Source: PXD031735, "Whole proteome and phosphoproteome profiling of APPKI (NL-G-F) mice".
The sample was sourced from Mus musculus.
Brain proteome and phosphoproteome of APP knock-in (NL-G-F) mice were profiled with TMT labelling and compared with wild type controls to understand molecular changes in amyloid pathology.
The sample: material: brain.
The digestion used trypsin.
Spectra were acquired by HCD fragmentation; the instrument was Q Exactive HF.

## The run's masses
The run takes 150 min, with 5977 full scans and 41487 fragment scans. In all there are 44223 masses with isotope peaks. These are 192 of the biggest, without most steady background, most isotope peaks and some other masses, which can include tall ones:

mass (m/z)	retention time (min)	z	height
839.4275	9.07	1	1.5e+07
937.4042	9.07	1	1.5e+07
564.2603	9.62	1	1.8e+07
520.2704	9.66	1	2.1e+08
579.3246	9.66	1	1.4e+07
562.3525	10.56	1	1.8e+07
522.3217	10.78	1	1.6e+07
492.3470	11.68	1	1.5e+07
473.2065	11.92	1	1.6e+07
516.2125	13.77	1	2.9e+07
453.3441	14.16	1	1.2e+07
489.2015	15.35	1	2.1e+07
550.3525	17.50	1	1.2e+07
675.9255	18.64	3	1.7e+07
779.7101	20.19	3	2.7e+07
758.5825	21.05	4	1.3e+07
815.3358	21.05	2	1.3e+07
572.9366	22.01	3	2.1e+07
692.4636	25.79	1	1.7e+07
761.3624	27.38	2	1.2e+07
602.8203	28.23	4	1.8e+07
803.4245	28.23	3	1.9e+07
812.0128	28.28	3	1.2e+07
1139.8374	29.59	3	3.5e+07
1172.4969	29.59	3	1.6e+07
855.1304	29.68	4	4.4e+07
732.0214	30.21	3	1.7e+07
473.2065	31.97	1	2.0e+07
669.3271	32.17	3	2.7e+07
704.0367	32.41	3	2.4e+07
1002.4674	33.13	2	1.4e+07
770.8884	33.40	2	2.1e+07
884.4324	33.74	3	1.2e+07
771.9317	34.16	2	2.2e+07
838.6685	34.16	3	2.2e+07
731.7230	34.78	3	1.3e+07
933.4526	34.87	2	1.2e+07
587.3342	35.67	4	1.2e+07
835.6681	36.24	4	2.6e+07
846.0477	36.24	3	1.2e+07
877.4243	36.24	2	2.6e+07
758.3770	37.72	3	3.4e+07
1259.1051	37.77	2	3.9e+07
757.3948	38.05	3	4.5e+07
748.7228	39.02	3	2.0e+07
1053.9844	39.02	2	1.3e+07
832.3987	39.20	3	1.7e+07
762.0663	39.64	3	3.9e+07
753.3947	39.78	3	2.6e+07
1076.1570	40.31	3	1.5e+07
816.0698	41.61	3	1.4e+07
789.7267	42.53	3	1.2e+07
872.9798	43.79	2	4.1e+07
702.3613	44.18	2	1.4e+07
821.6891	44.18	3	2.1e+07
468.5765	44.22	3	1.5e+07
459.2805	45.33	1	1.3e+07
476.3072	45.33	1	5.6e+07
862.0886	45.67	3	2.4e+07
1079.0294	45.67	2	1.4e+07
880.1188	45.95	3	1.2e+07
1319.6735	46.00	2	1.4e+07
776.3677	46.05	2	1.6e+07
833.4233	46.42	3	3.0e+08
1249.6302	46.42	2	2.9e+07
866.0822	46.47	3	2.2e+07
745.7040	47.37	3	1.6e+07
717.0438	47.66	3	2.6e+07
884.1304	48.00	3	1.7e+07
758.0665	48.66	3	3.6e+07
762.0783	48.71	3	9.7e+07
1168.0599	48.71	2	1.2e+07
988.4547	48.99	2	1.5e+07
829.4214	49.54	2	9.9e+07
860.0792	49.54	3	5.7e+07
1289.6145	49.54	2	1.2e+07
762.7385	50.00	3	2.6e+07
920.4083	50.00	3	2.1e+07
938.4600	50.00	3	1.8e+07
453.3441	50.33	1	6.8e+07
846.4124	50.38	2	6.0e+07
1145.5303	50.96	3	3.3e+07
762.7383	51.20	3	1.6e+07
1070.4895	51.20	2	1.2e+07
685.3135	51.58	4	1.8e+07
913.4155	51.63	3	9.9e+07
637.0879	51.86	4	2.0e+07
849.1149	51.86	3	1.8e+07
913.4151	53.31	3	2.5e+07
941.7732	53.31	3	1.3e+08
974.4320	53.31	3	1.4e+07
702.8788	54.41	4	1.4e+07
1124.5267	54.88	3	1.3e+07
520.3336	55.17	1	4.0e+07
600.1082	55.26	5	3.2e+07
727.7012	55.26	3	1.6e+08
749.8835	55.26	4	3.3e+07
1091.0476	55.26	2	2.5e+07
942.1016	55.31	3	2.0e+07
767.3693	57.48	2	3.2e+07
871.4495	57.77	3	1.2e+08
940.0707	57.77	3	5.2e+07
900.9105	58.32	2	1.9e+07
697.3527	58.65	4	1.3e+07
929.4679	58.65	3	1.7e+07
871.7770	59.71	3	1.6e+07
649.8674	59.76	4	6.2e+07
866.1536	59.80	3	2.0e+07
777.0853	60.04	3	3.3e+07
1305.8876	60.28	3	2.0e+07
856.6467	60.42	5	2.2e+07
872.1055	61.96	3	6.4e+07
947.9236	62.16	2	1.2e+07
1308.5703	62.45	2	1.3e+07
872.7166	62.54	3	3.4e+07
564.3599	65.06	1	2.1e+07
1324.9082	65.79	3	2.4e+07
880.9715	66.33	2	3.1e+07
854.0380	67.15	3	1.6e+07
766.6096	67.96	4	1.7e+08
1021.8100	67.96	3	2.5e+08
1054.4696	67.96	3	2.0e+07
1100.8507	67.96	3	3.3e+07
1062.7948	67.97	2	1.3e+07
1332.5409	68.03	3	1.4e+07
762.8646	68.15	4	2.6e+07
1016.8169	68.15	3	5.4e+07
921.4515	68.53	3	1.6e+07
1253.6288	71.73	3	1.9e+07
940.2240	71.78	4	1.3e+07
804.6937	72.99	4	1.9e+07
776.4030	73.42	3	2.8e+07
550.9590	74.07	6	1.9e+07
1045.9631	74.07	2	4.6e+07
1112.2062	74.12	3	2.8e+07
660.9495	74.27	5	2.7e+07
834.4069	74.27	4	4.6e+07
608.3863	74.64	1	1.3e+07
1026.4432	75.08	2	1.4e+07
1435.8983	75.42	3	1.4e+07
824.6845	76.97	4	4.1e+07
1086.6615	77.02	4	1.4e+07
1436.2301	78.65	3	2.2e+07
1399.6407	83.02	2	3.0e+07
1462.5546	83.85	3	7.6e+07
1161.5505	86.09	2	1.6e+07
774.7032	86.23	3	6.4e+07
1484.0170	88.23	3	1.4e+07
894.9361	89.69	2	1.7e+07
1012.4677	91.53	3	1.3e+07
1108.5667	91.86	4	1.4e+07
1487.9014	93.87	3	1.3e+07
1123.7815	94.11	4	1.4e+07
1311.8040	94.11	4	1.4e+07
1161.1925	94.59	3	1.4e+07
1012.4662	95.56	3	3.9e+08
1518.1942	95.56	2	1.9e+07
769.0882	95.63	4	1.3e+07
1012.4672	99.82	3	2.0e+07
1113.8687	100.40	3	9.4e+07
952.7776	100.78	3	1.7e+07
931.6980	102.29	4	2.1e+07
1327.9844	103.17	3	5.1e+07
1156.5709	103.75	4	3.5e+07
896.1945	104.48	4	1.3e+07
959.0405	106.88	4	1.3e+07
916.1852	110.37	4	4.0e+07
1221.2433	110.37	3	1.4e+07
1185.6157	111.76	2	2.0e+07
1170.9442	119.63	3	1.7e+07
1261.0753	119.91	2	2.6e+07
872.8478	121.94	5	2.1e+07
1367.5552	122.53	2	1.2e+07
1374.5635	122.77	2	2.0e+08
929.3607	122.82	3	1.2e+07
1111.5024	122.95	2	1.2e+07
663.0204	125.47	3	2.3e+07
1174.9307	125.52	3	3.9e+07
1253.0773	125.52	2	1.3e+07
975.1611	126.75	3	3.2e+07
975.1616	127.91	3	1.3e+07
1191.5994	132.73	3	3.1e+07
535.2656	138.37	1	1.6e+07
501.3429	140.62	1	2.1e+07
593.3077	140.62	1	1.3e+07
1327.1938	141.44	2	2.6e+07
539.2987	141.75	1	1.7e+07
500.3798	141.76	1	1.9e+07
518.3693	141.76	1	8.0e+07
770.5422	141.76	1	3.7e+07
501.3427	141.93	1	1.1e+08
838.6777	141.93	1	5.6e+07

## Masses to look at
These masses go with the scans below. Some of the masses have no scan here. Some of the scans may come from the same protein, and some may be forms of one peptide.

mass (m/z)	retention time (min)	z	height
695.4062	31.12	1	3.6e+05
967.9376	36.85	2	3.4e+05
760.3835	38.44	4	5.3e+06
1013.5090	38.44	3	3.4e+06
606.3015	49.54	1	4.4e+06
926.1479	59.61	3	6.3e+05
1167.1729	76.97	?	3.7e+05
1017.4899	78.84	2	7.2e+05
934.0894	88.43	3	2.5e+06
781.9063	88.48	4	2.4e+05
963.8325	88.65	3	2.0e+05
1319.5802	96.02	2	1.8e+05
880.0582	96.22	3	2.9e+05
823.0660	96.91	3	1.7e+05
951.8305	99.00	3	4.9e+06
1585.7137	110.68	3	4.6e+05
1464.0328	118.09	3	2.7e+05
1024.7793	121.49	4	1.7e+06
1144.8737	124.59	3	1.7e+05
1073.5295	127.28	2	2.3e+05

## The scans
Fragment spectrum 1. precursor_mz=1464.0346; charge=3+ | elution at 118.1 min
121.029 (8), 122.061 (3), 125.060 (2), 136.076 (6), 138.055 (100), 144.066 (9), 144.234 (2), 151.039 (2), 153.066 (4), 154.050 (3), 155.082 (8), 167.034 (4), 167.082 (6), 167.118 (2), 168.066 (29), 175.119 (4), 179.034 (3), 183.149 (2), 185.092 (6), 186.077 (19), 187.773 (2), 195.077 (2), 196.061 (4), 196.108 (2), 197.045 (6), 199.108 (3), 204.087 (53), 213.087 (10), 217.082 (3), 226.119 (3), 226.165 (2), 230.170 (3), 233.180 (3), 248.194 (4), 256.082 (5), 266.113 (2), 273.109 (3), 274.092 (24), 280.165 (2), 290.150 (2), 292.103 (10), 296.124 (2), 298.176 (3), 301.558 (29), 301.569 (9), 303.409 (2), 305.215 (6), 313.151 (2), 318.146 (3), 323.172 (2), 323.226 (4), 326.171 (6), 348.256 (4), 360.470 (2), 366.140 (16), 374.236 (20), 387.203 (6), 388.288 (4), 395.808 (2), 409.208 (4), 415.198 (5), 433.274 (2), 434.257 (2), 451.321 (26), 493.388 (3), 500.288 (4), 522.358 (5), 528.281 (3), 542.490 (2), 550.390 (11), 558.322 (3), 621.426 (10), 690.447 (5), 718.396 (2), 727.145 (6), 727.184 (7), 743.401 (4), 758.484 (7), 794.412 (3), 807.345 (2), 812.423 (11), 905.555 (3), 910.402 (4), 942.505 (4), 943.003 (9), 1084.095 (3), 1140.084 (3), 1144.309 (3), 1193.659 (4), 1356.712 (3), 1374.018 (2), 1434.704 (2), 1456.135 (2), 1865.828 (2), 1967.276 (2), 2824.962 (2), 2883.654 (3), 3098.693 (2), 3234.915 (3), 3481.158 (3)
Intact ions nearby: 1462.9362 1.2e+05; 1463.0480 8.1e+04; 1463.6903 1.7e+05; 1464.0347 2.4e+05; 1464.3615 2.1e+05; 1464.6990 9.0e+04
Ranked matches:
- (tmtpro)-S(ph)PSANS(ph)PQSSAVSPTPDITSEPPGYIYSSNFHAVK(tmtpro) selected as M+2 (confidence 0.55)
- (tmtpro)-S(ph)PSANSPQSSAVS(ph)PTPDITSEPPGYIYSSNFHAVK(tmtpro) selected as M+2 (confidence 0.10)
- (tmtpro)-S(ph)PSANSPQSSAVSPT(ph)PDITSEPPGYIYSSNFHAVK(tmtpro) selected as M+2 (confidence 0.05)
Too few site-determining ions to place the modification firmly.
Protein: Sorbin and SH3 domain-containing protein 1 (Sorbs1, Q62417), if the peptide is right
Fragment annotation (best match): 136.076 (imm Y) | 226.165 (y1++) | 305.215 (whole tag) | 451.321 (y1) | 550.390 (y2) | 558.322 (b3-H3PO4) | 621.426 (y3) | 743.401 (b5-H3PO4) | 758.484 (y4) | 905.555 (y5) | 910.402 (b6-H3PO4) | 942.505 (y14++) | 943.003 (y14++ M+1) | 1193.659 (y8) | 1356.712 (y9)

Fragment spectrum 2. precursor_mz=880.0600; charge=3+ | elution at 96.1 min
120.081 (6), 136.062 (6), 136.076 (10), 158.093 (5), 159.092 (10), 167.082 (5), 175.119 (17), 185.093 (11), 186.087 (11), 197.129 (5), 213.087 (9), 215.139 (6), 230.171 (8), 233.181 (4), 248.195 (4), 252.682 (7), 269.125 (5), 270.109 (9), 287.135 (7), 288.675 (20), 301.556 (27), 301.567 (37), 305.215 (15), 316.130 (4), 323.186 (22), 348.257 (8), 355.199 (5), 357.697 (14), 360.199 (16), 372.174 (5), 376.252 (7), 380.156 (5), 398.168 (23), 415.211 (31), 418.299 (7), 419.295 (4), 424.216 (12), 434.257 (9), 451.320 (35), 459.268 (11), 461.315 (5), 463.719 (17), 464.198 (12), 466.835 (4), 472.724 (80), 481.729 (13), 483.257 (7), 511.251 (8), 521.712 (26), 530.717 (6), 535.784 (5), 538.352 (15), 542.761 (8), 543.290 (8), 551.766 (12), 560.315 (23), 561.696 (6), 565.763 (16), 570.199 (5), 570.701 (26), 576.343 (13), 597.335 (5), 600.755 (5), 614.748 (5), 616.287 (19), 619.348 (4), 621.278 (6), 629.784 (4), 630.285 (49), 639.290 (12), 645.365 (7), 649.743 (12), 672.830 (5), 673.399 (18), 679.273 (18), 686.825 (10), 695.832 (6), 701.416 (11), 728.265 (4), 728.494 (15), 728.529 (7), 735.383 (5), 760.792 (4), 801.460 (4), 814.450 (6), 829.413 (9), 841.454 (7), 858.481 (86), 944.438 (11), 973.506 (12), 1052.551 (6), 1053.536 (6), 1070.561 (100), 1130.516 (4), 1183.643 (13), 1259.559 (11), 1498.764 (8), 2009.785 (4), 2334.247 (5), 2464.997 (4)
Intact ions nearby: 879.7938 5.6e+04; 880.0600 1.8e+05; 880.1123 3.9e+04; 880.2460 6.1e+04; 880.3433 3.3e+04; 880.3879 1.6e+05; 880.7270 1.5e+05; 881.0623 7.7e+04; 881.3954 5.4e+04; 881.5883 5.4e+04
Ranked matches:
- (tmtpro)-RDS(ph)S(ph)DDWEIPDGQITVGQR (confidence 0.99)
Protein: Isoform 1 of Serine/threonine-protein kinase B-raf (Braf, P28028-1) (or a close relative)
Fragment annotation: 158.093 (y1-NH3) | 159.092 (imm W) | 175.119 (y1) | 185.093 (int. PD-CO) | 186.087 (int. GQ) | 197.129 (int. IT-H2O) | 213.087 (int. PD) | 215.139 (int. IT) | 270.109 (int. PDG) | 288.675 (b2++) | 305.215 (whole tag) | 316.130 (int. WE) | 323.186 (b3-H3PO4++) | 360.199 (y3) | 372.174 (b3++) | 398.168 (int. PDGQ) | 459.268 (y4) | 461.315 (b1) | 464.198 (b5-H3PO4++) | 511.251 (int. PDGQI) | 521.712 (b6-H3PO4++) | 535.784 (y10++) | 543.290 (y5-NH3) | 560.315 (y5) | 561.696 (b6-H2O++) | 570.701 (b6++) | 576.343 (b2) | 614.748 (b7-H3PO4++) | 645.365 (b3-H3PO4) | 673.399 (y6) | 679.273 (b8-H3PO4++) | 728.265 (b8++) | 801.460 (y7) | 841.454 (y8-NH3) | 858.481 (y8) | 973.506 (y9) | 1052.551 (y10-H2O) | 1053.536 (y10-NH3) | 1070.561 (y10) | 1183.643 (y11) | 1498.764 (y13)

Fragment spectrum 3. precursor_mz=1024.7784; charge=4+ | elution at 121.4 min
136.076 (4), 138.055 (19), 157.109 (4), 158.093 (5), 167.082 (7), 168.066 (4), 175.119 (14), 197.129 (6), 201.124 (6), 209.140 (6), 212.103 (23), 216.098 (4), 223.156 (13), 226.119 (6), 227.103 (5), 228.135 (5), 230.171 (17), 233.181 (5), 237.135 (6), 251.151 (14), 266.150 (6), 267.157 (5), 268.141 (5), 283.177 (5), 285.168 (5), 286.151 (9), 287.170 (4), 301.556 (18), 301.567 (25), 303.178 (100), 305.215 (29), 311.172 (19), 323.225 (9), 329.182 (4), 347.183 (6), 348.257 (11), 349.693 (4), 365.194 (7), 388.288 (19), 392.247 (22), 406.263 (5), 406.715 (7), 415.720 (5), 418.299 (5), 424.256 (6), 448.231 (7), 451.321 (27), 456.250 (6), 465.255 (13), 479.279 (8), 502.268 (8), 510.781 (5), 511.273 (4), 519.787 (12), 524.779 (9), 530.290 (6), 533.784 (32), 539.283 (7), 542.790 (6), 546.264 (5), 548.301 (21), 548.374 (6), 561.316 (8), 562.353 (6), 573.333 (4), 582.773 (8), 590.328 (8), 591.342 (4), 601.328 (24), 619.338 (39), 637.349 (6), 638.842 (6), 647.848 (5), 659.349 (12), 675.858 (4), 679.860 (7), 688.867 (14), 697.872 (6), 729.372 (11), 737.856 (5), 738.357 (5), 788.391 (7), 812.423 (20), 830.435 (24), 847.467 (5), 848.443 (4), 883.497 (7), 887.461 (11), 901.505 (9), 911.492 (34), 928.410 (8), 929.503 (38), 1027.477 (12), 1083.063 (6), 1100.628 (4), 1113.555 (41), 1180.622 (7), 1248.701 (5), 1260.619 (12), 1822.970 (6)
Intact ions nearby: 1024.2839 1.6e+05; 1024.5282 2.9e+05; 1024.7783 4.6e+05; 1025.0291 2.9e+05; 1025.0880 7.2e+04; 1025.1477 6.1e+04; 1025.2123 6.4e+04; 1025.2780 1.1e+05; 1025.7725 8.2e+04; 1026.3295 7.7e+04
Ranked matches:
- (tmtpro)-SSS(ph)APNVHINTIEPVNIDEK(tmtpro)FPEVELQDQR selected as M+2 (confidence 0.95)
Protein: Isoform 1 of Serine/threonine-protein kinase B-raf (Braf, P28028-1)
Fragment annotation: 157.109 (y1-H2O) | 158.093 (y1-NH3) | 175.119 (y1) | 197.129 (int. PV) | 209.140 (int. VH-CO) | 212.103 (int. PN) | 216.098 (int. NT) | 223.156 (int. HI-CO) | 227.103 (int. EP) | 228.135 (int. IN) | 237.135 (int. VH) | 251.151 (int. HI) | 285.168 (y2-H2O) | 286.151 (y2-NH3) | 303.178 (y2) | 305.215 (whole tag) | 311.172 (int. PNV) | 329.182 (int. INT) | 365.194 (int. HIN) | 392.247 (b1) | 424.256 (int. PVNI) | 448.231 (int. PNVH) | 479.279 (b2) | 533.784 (b8-H3PO4++) | 539.283 (int. PVNID) | 546.264 (y4) | 548.301 (b3-H3PO4) | 561.316 (int. PNVHI) | 562.353 (int. EK(tmtpro)) | 582.773 (b8++) | 590.328 (b9-H3PO4++) | 619.338 (b4-H3PO4) | 659.349 (y5) | 697.872 (b11-H3PO4++) | 737.856 (b11-H2O++) | 738.357 (b11-H2O++ M+1) | 788.391 (y6) | 830.435 (y18+++) | 887.461 (y7) | 911.492 (y12++) | 928.410 (b6) | 929.503 (b7-H3PO4) | 1027.477 (b7) | 1113.555 (y9) | 1180.622 (y17++) | 1260.619 (y10)

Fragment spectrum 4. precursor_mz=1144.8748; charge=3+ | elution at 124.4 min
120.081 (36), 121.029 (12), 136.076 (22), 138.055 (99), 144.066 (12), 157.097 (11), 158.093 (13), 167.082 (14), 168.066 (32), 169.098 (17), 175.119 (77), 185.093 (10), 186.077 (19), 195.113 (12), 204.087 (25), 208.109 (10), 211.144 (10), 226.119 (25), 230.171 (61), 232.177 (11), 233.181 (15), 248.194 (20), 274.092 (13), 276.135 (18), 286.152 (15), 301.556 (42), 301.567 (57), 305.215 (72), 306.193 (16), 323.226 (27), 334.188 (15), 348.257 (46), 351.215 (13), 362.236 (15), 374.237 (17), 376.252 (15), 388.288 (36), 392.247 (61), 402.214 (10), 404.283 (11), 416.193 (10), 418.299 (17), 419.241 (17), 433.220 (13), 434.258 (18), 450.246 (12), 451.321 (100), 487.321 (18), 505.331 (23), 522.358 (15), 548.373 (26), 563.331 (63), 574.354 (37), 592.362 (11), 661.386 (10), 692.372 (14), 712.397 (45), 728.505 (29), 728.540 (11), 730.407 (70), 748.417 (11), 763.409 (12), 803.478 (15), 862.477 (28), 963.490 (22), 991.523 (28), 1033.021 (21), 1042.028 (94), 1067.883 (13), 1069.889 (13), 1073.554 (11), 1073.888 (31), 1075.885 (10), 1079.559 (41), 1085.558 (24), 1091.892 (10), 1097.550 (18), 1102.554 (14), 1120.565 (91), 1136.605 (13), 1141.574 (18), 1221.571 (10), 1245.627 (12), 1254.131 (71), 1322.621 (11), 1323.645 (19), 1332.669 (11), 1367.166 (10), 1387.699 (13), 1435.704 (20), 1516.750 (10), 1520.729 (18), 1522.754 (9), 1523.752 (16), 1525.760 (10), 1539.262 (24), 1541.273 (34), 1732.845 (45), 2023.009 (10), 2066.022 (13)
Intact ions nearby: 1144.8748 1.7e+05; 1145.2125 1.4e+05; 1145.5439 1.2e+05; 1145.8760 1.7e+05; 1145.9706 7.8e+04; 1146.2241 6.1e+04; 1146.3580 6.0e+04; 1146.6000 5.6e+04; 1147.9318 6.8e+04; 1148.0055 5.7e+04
Ranked matches:
- (tmtpro)-SLSS(ph)S(ph)PQAQPPRPAELSDEEVAELFQR (confidence 0.85)
- (tmtpro)-SLS(ph)SS(ph)PQAQPPRPAELSDEEVAELFQR (confidence 0.10)
Too few site-determining ions to place the modification firmly.
Protein: GRIP1-associated protein 1 (Gripap1, Q8VD04)
Fragment annotation (best match): 120.081 (imm F) | 158.093 (y1-NH3) | 175.119 (y1) | 286.152 (y2-NH3) | 305.215 (whole tag) | 351.215 (int. PPR) | 392.247 (b1) | 433.220 (y3-NH3) | 450.246 (y3) | 487.321 (b2-H2O) | 505.331 (b2) | 563.331 (y4) | 574.354 (b3-H2O) | 592.362 (b3) | 661.386 (b4-H3PO4) | 692.372 (y5) | 763.409 (y6) | 862.477 (y7) | 991.523 (y8) | 1033.021 (y18-H2O++) | 1042.028 (y18++) | 1097.550 (y19-NH3++) | 1102.554 (y9-H2O) | 1120.565 (y9) | 1141.574 (y20++) | 1245.627 (y22-NH3++) | 1254.131 (y22++) | 1322.621 (y11) | 1435.704 (y12) | 1732.845 (y15) | 2066.022 (y18-NH3)

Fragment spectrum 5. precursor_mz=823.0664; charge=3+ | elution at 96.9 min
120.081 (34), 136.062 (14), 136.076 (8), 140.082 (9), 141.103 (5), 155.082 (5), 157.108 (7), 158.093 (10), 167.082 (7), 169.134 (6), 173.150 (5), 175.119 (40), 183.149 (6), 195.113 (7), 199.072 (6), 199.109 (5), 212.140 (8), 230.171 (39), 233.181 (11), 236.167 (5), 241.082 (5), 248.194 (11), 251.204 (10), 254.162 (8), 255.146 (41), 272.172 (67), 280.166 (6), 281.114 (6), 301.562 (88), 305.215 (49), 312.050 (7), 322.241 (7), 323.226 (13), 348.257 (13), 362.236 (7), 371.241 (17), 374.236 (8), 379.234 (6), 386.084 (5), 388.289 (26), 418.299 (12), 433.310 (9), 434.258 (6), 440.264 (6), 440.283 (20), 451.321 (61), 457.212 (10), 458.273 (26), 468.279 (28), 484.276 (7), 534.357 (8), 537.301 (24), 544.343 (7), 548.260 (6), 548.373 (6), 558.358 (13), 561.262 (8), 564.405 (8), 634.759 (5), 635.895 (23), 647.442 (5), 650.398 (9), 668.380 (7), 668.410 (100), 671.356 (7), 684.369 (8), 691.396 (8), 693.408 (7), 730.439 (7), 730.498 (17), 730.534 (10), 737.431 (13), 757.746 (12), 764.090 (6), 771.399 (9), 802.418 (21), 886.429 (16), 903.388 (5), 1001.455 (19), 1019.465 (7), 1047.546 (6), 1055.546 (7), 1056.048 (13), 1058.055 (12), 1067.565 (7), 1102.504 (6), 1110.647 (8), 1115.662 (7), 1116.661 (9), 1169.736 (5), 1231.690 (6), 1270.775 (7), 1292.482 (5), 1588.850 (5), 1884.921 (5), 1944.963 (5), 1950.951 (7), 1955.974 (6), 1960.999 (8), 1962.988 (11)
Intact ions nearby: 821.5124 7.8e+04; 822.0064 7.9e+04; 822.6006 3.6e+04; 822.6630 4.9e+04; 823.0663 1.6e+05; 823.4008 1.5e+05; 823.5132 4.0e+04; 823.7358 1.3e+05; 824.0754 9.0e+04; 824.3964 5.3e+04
Ranked matches:
- (tmtpro)-YS(ph)FSDDTK(tmtpro)S(ph)PLSVPR (confidence 0.80)
- (tmtpro)-YSFS(ph)DDTK(tmtpro)S(ph)PLSVPR (confidence 0.20)
Too few site-determining ions to place the modification firmly.
Protein: Sorbin and SH3 domain-containing protein 1 (Sorbs1, Q62417)
Fragment annotation (best match): 120.081 (imm F) | 136.076 (imm Y) | 157.108 (y1-H2O) | 158.093 (y1-NH3) | 175.119 (y1) | 254.162 (y2-H2O) | 255.146 (y2-NH3) | 272.172 (y2) | 305.215 (whole tag) | 371.241 (y3) | 440.264 (y4-H2O) | 440.283 (a1) | 458.273 (y4) | 468.279 (b1) | 537.301 (b2-H3PO4) | 635.895 (y9-H3PO4++) | 650.398 (y6-H2O) | 668.410 (y6) | 684.369 (b3-H3PO4) | 693.408 (y10-H3PO4++) | 737.431 (y7-H3PO4) | 771.399 (b4-H3PO4) | 886.429 (b5-H3PO4) | 1001.455 (b6-H3PO4) | 1102.504 (b7-H3PO4) | 1169.736 (y8-H3PO4) | 1270.775 (y9-H3PO4)

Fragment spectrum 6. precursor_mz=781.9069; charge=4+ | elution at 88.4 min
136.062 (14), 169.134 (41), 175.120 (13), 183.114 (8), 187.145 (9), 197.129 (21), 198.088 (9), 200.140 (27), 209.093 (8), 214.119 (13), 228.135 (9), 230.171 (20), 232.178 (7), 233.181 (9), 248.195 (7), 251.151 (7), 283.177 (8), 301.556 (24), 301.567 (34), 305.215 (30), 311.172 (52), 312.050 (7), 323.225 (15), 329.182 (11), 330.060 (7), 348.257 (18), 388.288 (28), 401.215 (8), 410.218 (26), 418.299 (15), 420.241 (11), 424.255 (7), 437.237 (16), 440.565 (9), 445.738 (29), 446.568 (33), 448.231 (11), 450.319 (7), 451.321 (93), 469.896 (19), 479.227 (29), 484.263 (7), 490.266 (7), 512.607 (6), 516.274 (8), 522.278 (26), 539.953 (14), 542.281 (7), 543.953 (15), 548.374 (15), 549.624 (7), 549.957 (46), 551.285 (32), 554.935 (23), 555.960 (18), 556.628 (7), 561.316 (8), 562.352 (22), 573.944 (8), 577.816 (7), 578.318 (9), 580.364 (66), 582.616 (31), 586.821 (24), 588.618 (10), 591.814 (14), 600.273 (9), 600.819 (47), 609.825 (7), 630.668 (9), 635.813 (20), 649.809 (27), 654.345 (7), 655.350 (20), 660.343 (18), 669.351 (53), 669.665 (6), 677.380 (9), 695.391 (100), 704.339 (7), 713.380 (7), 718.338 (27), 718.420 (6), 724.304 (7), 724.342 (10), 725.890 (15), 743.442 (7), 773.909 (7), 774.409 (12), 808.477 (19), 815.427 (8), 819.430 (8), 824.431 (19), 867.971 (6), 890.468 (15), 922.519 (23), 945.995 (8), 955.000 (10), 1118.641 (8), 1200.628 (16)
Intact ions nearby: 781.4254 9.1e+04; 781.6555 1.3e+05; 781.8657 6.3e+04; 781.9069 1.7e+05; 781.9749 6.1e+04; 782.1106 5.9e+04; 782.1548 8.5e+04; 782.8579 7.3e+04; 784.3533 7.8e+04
Ranked matches:
- (tmtpro)-DRSSS(ph)APNVHINTIEPVNIDEK(tmtpro) selected as M+1 (confidence 0.60)
- (tmtpro)-DRSS(ph)SAPNVHINTIEPVNIDEK(tmtpro) selected as M+1 (confidence 0.20)
- (tmtpro)-DRS(ph)SSAPNVHINTIEPVNIDEK(tmtpro) selected as M+1 (confidence 0.15)
Too few site-determining ions to place the modification firmly.
Protein: Isoform 1 of Serine/threonine-protein kinase B-raf (Braf, P28028-1)
Fragment annotation (best match): 169.134 (int. PV-CO) | 197.129 (int. PV) | 200.140 (int. IN-CO) | 214.119 (int. NV) | 228.135 (int. IN) | 251.151 (int. HI) | 305.215 (whole tag) | 311.172 (int. PNV) | 329.182 (int. INT) | 410.218 (b5-H3PO4++) | 420.241 (b1) | 424.255 (int. PVNI) | 445.738 (b6-H3PO4++) | 448.231 (int. PNVH) | 451.321 (y1) | 479.227 (b10+++) | 551.285 (b8-H3PO4++) | 554.935 (b12+++) | 561.316 (int. PNVHI) | 562.352 (y2-H2O) | 580.364 (y2) | 588.618 (b13+++) | 600.273 (b8++) | 600.819 (b9-H3PO4++) | 649.809 (b9++) | 669.351 (b10-H3PO4++) | 677.380 (y3-H2O) | 695.391 (y3) | 718.338 (b10++) | 725.890 (b11-H3PO4++) | 808.477 (y4) | 819.430 (b5-H3PO4) | 890.468 (b6-H3PO4) | 922.519 (y5) | 1118.641 (y7) | 1200.628 (b9-H3PO4)

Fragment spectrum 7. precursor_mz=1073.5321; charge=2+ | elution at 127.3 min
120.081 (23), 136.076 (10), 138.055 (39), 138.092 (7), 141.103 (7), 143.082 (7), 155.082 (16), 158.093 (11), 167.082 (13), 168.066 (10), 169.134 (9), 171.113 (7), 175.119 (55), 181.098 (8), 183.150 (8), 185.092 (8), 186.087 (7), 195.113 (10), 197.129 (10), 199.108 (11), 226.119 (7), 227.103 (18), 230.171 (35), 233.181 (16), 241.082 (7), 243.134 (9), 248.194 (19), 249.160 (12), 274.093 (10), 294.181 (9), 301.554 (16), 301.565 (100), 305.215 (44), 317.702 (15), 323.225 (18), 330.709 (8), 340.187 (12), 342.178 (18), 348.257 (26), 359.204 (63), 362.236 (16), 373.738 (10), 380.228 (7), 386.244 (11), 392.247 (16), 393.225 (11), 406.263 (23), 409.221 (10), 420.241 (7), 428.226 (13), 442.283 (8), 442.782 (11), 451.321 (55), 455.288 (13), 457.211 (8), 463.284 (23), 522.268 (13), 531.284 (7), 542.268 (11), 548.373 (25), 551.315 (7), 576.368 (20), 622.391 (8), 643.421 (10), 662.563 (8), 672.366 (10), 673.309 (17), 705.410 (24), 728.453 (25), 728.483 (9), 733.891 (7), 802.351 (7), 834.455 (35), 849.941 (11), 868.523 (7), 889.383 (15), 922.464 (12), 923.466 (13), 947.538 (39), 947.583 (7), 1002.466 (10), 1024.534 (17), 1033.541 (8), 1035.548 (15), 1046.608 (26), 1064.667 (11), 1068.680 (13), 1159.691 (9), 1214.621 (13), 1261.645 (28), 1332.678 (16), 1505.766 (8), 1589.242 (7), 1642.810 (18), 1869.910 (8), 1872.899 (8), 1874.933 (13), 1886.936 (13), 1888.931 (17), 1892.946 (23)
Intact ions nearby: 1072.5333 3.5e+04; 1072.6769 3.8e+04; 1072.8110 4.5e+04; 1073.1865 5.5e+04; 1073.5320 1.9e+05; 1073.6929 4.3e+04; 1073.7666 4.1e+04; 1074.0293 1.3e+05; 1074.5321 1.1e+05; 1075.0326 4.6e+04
Ranked matches:
- (tmtpro)-TGLEELVLSEMNS(ph)PSR (confidence 0.99)
Protein: GRIP1-associated protein 1 (Gripap1, Q8VD04)
Fragment annotation: 158.093 (y1-NH3) | 175.119 (y1) | 305.215 (whole tag) | 342.178 (y3-NH3) | 359.204 (y3) | 406.263 (b1) | 428.226 (y4-H3PO4) | 455.288 (int. ELVL) | 463.284 (b2) | 542.268 (y5-H3PO4) | 548.373 (a3) | 576.368 (b3) | 673.309 (y6-H3PO4) | 705.410 (b4) | 802.351 (y7-H3PO4) | 834.455 (b5) | 889.383 (y8-H3PO4) | 947.538 (b6) | 1002.466 (y9-H3PO4) | 1024.534 (precursor-H3PO4++) | 1046.608 (b7) | 1159.691 (b8) | 1214.621 (y11-H3PO4) | 1642.810 (y15-H3PO4)

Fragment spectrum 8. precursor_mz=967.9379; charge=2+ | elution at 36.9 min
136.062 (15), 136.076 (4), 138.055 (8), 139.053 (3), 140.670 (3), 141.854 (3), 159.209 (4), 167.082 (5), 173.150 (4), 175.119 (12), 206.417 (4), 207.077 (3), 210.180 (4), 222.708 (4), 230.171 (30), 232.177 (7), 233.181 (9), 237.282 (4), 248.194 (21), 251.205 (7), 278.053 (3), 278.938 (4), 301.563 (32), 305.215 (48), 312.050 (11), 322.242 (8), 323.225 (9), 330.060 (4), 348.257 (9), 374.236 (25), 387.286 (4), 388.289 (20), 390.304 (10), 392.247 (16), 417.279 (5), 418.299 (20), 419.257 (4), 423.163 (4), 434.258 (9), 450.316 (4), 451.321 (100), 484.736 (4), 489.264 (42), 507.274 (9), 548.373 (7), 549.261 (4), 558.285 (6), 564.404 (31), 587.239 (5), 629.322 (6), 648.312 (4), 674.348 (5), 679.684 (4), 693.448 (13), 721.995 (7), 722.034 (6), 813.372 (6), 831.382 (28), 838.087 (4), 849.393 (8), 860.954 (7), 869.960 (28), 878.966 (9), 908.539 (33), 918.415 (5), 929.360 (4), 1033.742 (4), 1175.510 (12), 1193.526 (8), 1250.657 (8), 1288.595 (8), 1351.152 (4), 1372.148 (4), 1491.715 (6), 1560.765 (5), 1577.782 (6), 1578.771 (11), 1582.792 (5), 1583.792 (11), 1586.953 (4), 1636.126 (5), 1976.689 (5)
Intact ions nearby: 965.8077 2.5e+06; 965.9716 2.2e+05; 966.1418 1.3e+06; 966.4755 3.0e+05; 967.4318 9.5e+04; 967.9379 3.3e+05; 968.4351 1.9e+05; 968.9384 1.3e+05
Ranked matches:
- (tmtpro)-S(ph)DS(ph)ASDSQEIK(tmtpro) (confidence 0.45)
- (tmtpro)-S(ph)DSAS(ph)DSQEIK(tmtpro) (confidence 0.45)
- (tmtpro)-SDS(ph)AS(ph)DSQEIK(tmtpro) (confidence 0.10)
Too few site-determining ions to place the modification firmly.
Protein: Glycylpeptide N-tetradecanoyltransferase 2 (Nmt2, O70311)
Fragment annotation (best match): 305.215 (whole tag) | 451.321 (y1) | 489.264 (b2-H3PO4) | 564.404 (y2) | 587.239 (b2) | 693.448 (y3) | 908.539 (y5) | 929.360 (b6-H3PO4) | 1250.657 (y9-H3PO4)

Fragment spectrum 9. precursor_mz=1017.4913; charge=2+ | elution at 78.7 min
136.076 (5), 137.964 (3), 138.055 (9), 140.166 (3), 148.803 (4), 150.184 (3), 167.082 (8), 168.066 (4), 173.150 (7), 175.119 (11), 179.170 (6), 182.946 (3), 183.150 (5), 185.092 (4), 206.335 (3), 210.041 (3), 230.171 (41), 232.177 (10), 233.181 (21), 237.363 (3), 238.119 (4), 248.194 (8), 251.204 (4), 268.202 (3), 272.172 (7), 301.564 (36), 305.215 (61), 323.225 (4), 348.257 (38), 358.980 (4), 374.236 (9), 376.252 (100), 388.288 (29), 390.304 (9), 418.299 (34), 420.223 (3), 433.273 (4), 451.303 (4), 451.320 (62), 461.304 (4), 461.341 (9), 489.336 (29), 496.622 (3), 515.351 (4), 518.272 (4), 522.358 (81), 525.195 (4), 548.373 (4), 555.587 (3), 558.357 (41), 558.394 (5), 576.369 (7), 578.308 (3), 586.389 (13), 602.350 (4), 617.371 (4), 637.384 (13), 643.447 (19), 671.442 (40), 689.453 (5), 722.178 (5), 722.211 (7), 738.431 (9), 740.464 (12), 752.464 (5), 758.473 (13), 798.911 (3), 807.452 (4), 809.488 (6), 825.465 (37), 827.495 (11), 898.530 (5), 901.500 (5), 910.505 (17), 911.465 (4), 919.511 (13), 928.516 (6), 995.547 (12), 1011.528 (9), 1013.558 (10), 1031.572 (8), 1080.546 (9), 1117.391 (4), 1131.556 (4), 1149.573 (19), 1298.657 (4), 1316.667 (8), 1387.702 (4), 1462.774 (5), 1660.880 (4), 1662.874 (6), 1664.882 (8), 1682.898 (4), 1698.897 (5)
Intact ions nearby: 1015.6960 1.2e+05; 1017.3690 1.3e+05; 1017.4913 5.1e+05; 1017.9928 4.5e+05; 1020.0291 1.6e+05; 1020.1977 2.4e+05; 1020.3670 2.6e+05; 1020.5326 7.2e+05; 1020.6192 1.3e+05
Ranked matches:
- (tmtpro)-ALSLS(ph)S(ph)ADSTDAK(tmtpro) (confidence 0.95)
Protein: Proline-rich coiled-coil 2B (Prrc2b, F8WHT3)
Fragment annotation: 305.215 (whole tag) | 348.257 (a1) | 376.252 (b1) | 451.320 (y1) | 461.341 (a2) | 489.336 (b2) | 522.358 (y2) | 548.373 (a3) | 558.357 (b3-H2O) | 576.369 (b3) | 637.384 (y3) | 671.442 (b4-H2O) | 689.453 (b4) | 738.431 (y4) | 758.473 (b5-H3PO4) | 807.452 (y5-H2O) | 825.465 (y5) | 1011.528 (y7) | 1080.546 (y8-H3PO4)

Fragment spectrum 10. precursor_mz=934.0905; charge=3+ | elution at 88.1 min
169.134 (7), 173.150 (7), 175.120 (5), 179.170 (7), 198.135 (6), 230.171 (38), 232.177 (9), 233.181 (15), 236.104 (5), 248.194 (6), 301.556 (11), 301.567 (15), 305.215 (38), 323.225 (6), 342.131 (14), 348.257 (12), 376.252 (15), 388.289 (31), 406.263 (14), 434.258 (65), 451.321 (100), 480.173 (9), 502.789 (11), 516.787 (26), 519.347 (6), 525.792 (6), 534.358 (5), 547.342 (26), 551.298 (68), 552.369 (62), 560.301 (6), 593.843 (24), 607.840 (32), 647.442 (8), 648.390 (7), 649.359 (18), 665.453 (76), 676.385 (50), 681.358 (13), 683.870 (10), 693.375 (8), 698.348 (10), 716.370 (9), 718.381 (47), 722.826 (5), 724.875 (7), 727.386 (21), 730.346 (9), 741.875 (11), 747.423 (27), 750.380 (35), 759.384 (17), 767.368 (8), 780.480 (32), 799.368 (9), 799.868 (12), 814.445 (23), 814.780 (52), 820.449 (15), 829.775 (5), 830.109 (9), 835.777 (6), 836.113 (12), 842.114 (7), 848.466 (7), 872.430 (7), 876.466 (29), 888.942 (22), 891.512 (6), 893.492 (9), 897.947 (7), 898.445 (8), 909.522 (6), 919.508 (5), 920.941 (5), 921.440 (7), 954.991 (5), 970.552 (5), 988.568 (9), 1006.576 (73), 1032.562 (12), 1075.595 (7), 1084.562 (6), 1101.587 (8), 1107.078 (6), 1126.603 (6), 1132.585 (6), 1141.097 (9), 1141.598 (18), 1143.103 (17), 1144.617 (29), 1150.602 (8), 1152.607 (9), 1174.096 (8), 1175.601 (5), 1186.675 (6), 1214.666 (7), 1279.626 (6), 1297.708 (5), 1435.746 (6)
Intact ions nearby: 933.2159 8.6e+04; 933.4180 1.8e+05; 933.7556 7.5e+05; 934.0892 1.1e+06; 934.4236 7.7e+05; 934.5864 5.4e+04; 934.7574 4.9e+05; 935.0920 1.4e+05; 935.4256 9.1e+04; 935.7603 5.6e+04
Ranked matches: none found

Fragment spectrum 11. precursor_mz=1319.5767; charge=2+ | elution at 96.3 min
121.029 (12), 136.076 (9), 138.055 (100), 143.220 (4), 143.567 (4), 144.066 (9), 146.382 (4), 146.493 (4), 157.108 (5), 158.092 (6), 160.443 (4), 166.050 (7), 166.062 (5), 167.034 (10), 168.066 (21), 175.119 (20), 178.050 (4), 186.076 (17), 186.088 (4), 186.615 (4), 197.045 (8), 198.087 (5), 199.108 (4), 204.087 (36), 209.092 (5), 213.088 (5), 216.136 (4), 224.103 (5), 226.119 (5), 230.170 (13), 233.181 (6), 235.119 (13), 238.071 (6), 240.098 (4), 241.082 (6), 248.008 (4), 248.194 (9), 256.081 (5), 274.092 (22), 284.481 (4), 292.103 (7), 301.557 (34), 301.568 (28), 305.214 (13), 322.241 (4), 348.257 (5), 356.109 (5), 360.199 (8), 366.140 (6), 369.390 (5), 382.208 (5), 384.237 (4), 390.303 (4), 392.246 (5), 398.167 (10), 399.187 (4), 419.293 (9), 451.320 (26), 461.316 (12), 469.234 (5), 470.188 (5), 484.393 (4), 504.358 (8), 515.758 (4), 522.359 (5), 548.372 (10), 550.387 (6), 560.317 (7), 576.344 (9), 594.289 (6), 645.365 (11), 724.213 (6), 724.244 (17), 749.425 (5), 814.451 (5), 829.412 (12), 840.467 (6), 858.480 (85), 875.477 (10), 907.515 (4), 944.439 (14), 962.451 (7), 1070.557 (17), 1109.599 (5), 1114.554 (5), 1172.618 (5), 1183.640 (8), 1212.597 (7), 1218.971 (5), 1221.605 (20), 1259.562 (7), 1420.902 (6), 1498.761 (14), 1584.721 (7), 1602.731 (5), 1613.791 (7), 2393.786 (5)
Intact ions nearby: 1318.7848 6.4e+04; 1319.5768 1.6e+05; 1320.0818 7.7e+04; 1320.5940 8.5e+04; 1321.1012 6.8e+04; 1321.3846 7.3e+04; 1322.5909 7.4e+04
The same neutral mass as scan 2, at another charge and at about the same time. Shared peaks include that scan's b2, y1, y3, y5, y8, y10, y11 and y13.
Ranked matches:
- (tmtpro)-RDS(ph)S(ph)DDWEIPDGQITVGQR (confidence 0.99)
Protein: Isoform 1 of Serine/threonine-protein kinase B-raf (Braf, P28028-1) (or a close relative)
Fragment annotation: 157.108 (y1-H2O) | 158.092 (y1-NH3) | 175.119 (y1) | 305.214 (whole tag) | 360.199 (y3) | 398.167 (int. PDGQ) | 461.316 (b1) | 560.317 (y5) | 576.344 (b2) | 645.365 (b3-H3PO4) | 840.467 (y8-H2O) | 858.480 (y8) | 1070.557 (y10) | 1183.640 (y11) | 1498.761 (y13) | 1613.791 (y14)

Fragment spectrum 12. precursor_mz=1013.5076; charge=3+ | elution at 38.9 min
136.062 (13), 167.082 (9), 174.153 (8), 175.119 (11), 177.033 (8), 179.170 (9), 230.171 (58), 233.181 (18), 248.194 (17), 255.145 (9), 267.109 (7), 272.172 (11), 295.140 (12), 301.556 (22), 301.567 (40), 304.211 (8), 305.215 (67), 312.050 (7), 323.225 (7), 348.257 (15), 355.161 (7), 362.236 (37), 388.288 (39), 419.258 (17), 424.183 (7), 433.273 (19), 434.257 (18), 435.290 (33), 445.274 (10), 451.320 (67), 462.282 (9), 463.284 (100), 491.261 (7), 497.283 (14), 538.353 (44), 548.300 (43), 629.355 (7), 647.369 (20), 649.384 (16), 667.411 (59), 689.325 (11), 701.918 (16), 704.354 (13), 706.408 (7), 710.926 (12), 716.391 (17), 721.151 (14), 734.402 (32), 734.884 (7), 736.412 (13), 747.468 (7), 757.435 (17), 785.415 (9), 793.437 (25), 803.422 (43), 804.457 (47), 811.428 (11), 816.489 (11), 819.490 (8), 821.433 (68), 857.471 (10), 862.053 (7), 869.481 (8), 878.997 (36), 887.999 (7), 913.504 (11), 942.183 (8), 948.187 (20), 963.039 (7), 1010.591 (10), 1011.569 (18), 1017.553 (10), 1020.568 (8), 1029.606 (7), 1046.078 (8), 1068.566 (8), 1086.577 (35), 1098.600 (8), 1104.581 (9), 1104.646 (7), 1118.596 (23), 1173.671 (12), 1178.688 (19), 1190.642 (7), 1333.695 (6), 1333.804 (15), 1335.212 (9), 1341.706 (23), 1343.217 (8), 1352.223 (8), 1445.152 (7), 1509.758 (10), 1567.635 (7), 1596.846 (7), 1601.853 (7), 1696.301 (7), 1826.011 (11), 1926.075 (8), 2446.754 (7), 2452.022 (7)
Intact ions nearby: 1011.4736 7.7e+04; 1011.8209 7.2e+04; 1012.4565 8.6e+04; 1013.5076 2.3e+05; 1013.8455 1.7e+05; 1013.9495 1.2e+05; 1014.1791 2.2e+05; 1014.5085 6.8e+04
Ranked matches:
- (tmtpro)-GTPSSSPVS(ph)PQES(ph)PK(tmtpro)HESK(tmtpro) (confidence 0.99)
Protein: Sorbin and SH3 domain-containing protein 1 (Sorbs1, Q62417)
Fragment annotation: 267.109 (int. HE) | 305.215 (whole tag) | 355.161 (int. PQE) | 362.236 (b1) | 435.290 (a2) | 445.274 (b2-H2O) | 451.320 (y1) | 463.284 (b2) | 538.353 (y2) | 629.355 (b4-H2O) | 647.369 (b4) | 649.384 (y3-H2O) | 667.411 (y6++) | 701.918 (y7-H3PO4++) | 706.408 (a5) | 716.391 (b5-H2O) | 734.402 (b5) | 793.437 (a6) | 803.422 (b6-H2O) | 804.457 (y4) | 821.433 (b6) | 878.997 (y10-H3PO4++) | 1017.553 (b8) | 1086.577 (b9-H3PO4) | 1333.804 (y6)

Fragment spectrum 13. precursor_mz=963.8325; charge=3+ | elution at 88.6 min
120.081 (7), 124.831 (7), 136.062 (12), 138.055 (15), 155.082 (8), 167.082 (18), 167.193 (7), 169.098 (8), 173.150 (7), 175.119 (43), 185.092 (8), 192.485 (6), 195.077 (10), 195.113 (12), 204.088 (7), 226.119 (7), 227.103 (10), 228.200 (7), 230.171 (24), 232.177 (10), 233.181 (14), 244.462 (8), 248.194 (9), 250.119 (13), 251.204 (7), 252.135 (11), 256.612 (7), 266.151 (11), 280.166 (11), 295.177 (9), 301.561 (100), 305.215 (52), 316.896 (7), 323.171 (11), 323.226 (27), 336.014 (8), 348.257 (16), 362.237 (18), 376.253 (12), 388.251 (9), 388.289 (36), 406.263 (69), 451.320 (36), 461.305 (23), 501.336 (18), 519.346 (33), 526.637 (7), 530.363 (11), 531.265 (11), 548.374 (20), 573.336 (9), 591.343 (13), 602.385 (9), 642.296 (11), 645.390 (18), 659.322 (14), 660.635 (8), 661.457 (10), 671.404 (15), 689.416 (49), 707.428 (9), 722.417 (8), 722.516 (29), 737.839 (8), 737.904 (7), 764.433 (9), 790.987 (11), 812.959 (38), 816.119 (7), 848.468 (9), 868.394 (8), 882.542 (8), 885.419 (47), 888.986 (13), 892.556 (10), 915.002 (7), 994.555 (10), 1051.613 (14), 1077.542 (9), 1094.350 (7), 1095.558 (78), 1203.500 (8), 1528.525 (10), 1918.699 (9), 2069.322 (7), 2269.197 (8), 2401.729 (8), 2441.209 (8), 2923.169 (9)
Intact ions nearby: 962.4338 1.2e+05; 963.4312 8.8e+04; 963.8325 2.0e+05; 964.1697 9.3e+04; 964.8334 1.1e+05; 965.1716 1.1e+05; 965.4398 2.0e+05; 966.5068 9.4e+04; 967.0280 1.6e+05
Ranked matches:
- (tmtpro)-TITS(ph)PLTS(ph)PK(tmtpro)PLPEQGANNR (confidence 0.45)
- (tmtpro)-TITSPLT(ph)S(ph)PK(tmtpro)PLPEQGANNR (confidence 0.30)
- (tmtpro)-TIT(ph)SPLTS(ph)PK(tmtpro)PLPEQGANNR (confidence 0.10)
- (tmtpro)-TITS(ph)PLT(ph)SPK(tmtpro)PLPEQGANNR (confidence 0.10)
Too few site-determining ions to place the modification firmly.
Protein: PDZ domain-containing protein 2 (Pdzd2, E9Q1M1)
Fragment annotation (best match): 175.119 (y1) | 305.215 (whole tag) | 406.263 (b1) | 501.336 (b2-H2O) | 519.346 (b2) | 531.265 (y5) | 602.385 (b3-H2O) | 642.296 (y6-NH3) | 659.322 (y6) | 689.416 (b4-H3PO4) | 764.433 (y11++) | 812.959 (y12++) | 868.394 (y8-NH3) | 885.419 (y8) | 1077.542 (y10-H2O) | 1095.558 (y10)

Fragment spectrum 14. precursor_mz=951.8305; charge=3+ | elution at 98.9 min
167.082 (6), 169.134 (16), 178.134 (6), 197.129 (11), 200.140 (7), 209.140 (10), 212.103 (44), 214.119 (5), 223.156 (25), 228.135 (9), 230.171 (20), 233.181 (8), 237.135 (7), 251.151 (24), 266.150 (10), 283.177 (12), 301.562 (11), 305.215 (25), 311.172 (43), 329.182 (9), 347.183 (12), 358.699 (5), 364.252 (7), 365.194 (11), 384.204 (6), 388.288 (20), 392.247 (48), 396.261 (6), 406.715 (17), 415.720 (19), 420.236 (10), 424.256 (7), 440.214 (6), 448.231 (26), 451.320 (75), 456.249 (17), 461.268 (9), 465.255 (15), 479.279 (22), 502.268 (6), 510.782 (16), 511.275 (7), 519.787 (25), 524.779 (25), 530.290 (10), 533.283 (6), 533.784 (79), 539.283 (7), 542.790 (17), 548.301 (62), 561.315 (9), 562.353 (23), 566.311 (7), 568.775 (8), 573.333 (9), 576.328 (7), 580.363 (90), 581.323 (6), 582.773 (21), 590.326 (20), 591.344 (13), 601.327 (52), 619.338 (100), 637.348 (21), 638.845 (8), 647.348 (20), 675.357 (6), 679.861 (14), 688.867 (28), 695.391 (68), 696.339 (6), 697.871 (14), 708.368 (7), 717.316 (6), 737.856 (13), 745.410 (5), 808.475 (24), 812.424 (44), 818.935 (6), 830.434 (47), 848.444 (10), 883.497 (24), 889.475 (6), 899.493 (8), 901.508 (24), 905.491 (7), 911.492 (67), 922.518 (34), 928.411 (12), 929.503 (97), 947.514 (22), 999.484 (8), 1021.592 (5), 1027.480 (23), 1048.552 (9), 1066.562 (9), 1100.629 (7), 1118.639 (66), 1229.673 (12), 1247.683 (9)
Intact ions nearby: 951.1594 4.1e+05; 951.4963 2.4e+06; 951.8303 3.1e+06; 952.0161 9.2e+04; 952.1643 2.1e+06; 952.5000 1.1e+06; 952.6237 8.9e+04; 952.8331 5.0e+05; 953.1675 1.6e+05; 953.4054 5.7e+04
Ranked matches:
- (tmtpro)-SSS(ph)APNVHINTIEPVNIDEK(tmtpro) selected as M+1 (confidence 0.95)
Protein: Isoform 1 of Serine/threonine-protein kinase B-raf (Braf, P28028-1)
Fragment annotation: 169.134 (int. PV-CO) | 197.129 (int. PV) | 200.140 (int. IN-CO) | 209.140 (int. VH-CO) | 212.103 (int. PN) | 214.119 (int. NV) | 223.156 (int. HI-CO) | 228.135 (int. IN) | 237.135 (int. VH) | 251.151 (int. HI) | 305.215 (whole tag) | 311.172 (int. PNV) | 329.182 (int. INT) | 364.252 (a1) | 365.194 (int. HIN) | 392.247 (b1) | 424.256 (int. PVNI) | 440.214 (int. EPVN) | 448.231 (int. PNVH) | 451.320 (y1) | 461.268 (b2-H2O) | 479.279 (b2) | 533.784 (b8-H3PO4++) | 539.283 (int. PVNID) | 548.301 (b3-H3PO4) | 561.315 (int. PNVHI) | 562.353 (y2-H2O) | 580.363 (y2) | 582.773 (b8++) | 590.326 (b9-H3PO4++) | 619.338 (b4-H3PO4) | 647.348 (b10-H3PO4++) | 675.357 (int. PNVHIN) | 695.391 (y3) | 696.339 (b10++) | 697.871 (b11-H3PO4++) | 717.316 (b4) | 737.856 (b11-H2O++) | 808.475 (y4) | 818.935 (b13-H3PO4++) | 830.434 (b6-H3PO4) | 905.491 (y5-NH3) | 922.518 (y5) | 928.411 (b6) | 929.503 (b7-H3PO4) | 999.484 (a7) | 1021.592 (y6) | 1027.480 (b7) | 1066.562 (b8-H3PO4) | 1100.629 (y7-H2O) | 1118.639 (y7) | 1229.673 (y8-H2O) | 1247.683 (y8)

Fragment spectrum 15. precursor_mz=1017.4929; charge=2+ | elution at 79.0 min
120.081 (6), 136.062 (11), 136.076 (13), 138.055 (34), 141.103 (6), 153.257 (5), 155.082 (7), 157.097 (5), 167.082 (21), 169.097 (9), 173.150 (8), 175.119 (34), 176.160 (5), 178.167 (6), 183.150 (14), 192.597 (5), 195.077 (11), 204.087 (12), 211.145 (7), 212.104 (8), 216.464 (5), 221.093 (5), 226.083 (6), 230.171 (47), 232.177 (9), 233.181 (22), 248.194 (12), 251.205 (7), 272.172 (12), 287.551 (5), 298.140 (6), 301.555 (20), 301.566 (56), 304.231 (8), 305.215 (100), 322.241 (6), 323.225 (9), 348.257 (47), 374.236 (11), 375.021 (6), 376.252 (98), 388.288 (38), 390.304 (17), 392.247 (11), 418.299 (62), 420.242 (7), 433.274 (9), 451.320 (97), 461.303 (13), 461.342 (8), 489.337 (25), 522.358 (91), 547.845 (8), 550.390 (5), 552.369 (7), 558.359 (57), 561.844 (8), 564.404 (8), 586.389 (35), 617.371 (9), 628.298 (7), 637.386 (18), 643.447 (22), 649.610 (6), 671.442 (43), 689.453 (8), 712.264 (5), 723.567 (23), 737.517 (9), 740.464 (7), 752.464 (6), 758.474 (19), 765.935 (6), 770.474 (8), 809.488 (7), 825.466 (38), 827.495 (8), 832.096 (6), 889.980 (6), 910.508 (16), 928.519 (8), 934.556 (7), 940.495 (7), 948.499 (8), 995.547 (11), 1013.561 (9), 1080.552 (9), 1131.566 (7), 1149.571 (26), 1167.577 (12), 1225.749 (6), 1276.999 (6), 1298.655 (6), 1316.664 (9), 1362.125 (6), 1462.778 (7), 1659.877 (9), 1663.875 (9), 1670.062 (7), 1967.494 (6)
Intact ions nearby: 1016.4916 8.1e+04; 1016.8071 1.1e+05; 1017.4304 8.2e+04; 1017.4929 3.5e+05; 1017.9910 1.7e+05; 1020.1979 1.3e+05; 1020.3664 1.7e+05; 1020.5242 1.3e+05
The same precursor as scan 9 and at about the same time. A modification may sit on another residue here, which would move the fragments between the two sites. The peaks in common include scan 9's b1, b2, y1, y2, y3 and y5.
Ranked matches:
- (tmtpro)-ALS(ph)LSS(ph)ADSTDAK(tmtpro) (confidence 0.85)
- (tmtpro)-ALSLS(ph)S(ph)ADSTDAK(tmtpro) (confidence 0.10)
Too few site-determining ions to place the modification firmly.
Protein: Proline-rich coiled-coil 2B (Prrc2b, F8WHT3)
Fragment annotation (best match): 305.215 (whole tag) | 348.257 (a1) | 376.252 (b1) | 451.320 (y1) | 461.342 (a2) | 489.337 (b2) | 522.358 (y2) | 558.359 (b3-H3PO4) | 637.386 (y3) | 671.442 (b4-H3PO4) | 758.474 (b5-H3PO4) | 825.466 (y5) | 940.495 (y6) | 1080.552 (y8-H3PO4) | 1167.577 (y9-H3PO4)

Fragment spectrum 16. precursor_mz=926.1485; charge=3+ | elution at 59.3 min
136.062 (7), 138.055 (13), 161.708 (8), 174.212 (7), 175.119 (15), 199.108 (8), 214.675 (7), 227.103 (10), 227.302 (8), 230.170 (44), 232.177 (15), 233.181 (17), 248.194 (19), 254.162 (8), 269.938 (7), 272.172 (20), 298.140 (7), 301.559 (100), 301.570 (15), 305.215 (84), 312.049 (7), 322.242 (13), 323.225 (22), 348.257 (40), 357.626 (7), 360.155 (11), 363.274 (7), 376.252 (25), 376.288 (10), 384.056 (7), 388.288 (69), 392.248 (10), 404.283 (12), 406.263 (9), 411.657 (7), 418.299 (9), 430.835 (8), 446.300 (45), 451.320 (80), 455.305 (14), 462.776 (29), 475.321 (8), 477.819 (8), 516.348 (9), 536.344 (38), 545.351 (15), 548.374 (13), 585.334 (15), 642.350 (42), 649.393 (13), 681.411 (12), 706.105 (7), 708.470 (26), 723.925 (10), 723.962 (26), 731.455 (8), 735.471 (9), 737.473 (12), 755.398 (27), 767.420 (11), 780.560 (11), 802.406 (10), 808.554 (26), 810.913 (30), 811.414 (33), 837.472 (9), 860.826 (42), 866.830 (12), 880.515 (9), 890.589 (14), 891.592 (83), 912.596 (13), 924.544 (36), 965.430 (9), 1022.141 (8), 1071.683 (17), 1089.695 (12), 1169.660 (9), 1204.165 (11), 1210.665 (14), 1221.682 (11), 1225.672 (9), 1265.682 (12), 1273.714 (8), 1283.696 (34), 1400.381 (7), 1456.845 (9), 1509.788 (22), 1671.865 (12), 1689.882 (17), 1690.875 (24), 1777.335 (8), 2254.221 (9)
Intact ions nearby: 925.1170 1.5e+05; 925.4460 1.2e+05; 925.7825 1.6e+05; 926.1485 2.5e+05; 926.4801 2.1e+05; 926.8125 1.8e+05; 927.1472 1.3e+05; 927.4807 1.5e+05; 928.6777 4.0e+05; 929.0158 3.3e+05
Ranked matches:
- (tmtpro)-AK(tmtpro)T(ph)PT(ph)PEPFDSETRK(tmtpro) (confidence 0.99)
Protein: Nuclear receptor-binding protein 2 (Nrbp2, Q91V36)
Fragment annotation: 305.215 (whole tag) | 348.257 (a1) | 360.155 (int. PFD) | 376.252 (b1) | 446.300 (b3-H3PO4++) | 451.320 (y1) | 462.776 (y5++) | 585.334 (b5-H3PO4++) | 642.350 (y8++) | 708.470 (y3) | 755.398 (y10++) | 780.560 (a2) | 808.554 (b2) | 891.592 (b3-H3PO4) | 924.544 (y5) | 1169.660 (b5-H3PO4) | 1265.682 (y8-H2O) | 1283.696 (y8) | 1509.788 (y10) | 1689.882 (y12-H3PO4) | 1690.875 (y12-H3PO4 M+1)

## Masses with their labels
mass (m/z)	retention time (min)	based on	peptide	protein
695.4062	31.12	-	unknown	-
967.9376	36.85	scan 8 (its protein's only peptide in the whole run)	(tmtpro)-S(ph)DS(ph)ASDSQEIK(tmtpro) (site uncertain)	Nmt2 (rests on one peptide)
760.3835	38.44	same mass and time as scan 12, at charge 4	(tmtpro)-GTPSSSPVS(ph)PQES(ph)PK(tmtpro)HESK(tmtpro)	Sorbs1
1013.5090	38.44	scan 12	(tmtpro)-GTPSSSPVS(ph)PQES(ph)PK(tmtpro)HESK(tmtpro)	Sorbs1
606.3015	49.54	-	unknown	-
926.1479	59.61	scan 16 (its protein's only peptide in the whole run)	(tmtpro)-AK(tmtpro)T(ph)PT(ph)PEPFDSETRK(tmtpro)	Nrbp2 (rests on one peptide)
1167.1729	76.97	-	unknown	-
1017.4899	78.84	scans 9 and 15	(tmtpro)-ALSLS(ph)S(ph)ADSTDAK(tmtpro)	Prrc2b
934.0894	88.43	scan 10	unknown	-
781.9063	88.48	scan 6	(tmtpro)-DRSSS(ph)APNVHINTIEPVNIDEK(tmtpro) selected as M+1 (site uncertain)	Braf
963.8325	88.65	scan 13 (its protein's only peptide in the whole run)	(tmtpro)-TITS(ph)PLTS(ph)PK(tmtpro)PLPEQGANNR (site uncertain)	Pdzd2 (rests on one peptide)
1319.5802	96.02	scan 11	(tmtpro)-RDS(ph)S(ph)DDWEIPDGQITVGQR	Braf (or a close relative)
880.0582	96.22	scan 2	(tmtpro)-RDS(ph)S(ph)DDWEIPDGQITVGQR	Braf (or a close relative)
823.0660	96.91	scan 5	(tmtpro)-YS(ph)FSDDTK(tmtpro)S(ph)PLSVPR (site uncertain)	Sorbs1
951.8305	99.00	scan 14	(tmtpro)-SSS(ph)APNVHINTIEPVNIDEK(tmtpro) selected as M+1	Braf
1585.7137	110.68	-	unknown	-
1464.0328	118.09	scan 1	(tmtpro)-S(ph)PSANS(ph)PQSSAVSPTPDITSEPPGYIYSSNFHAVK(tmtpro) selected as M+2 (uncertain)	Sorbs1, if the peptide is right
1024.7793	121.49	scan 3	(tmtpro)-SSS(ph)APNVHINTIEPVNIDEK(tmtpro)FPEVELQDQR selected as M+2	Braf
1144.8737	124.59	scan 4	(tmtpro)-SLSS(ph)S(ph)PQAQPPRPAELSDEEVAELFQR (site uncertain)	Gripap1
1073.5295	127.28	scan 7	(tmtpro)-TGLEELVLSEMNS(ph)PSR	Gripap1

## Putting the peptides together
- Scans 2, 3, 6, 11 and 14: 4 peptides of Isoform 1 of Serine/threonine-protein kinase B-raf (Braf, P28028-1). These scans cover residues 344-375 and 481-499 of its 804 residues. 1 of the peptides could also come from a close relative.
- Scans 4 and 7: 2 peptides of GRIP1-associated protein 1 (Gripap1, Q8VD04). These scans cover residues 608-623 and 653-679 of its 806 residues.
- Scans 5 and 12: 2 peptides of Sorbin and SH3 domain-containing protein 1 (Sorbs1, Q62417). These scans cover residues 50-68 and 253-267 of its 1290 residues. Scan 1 may belong here too.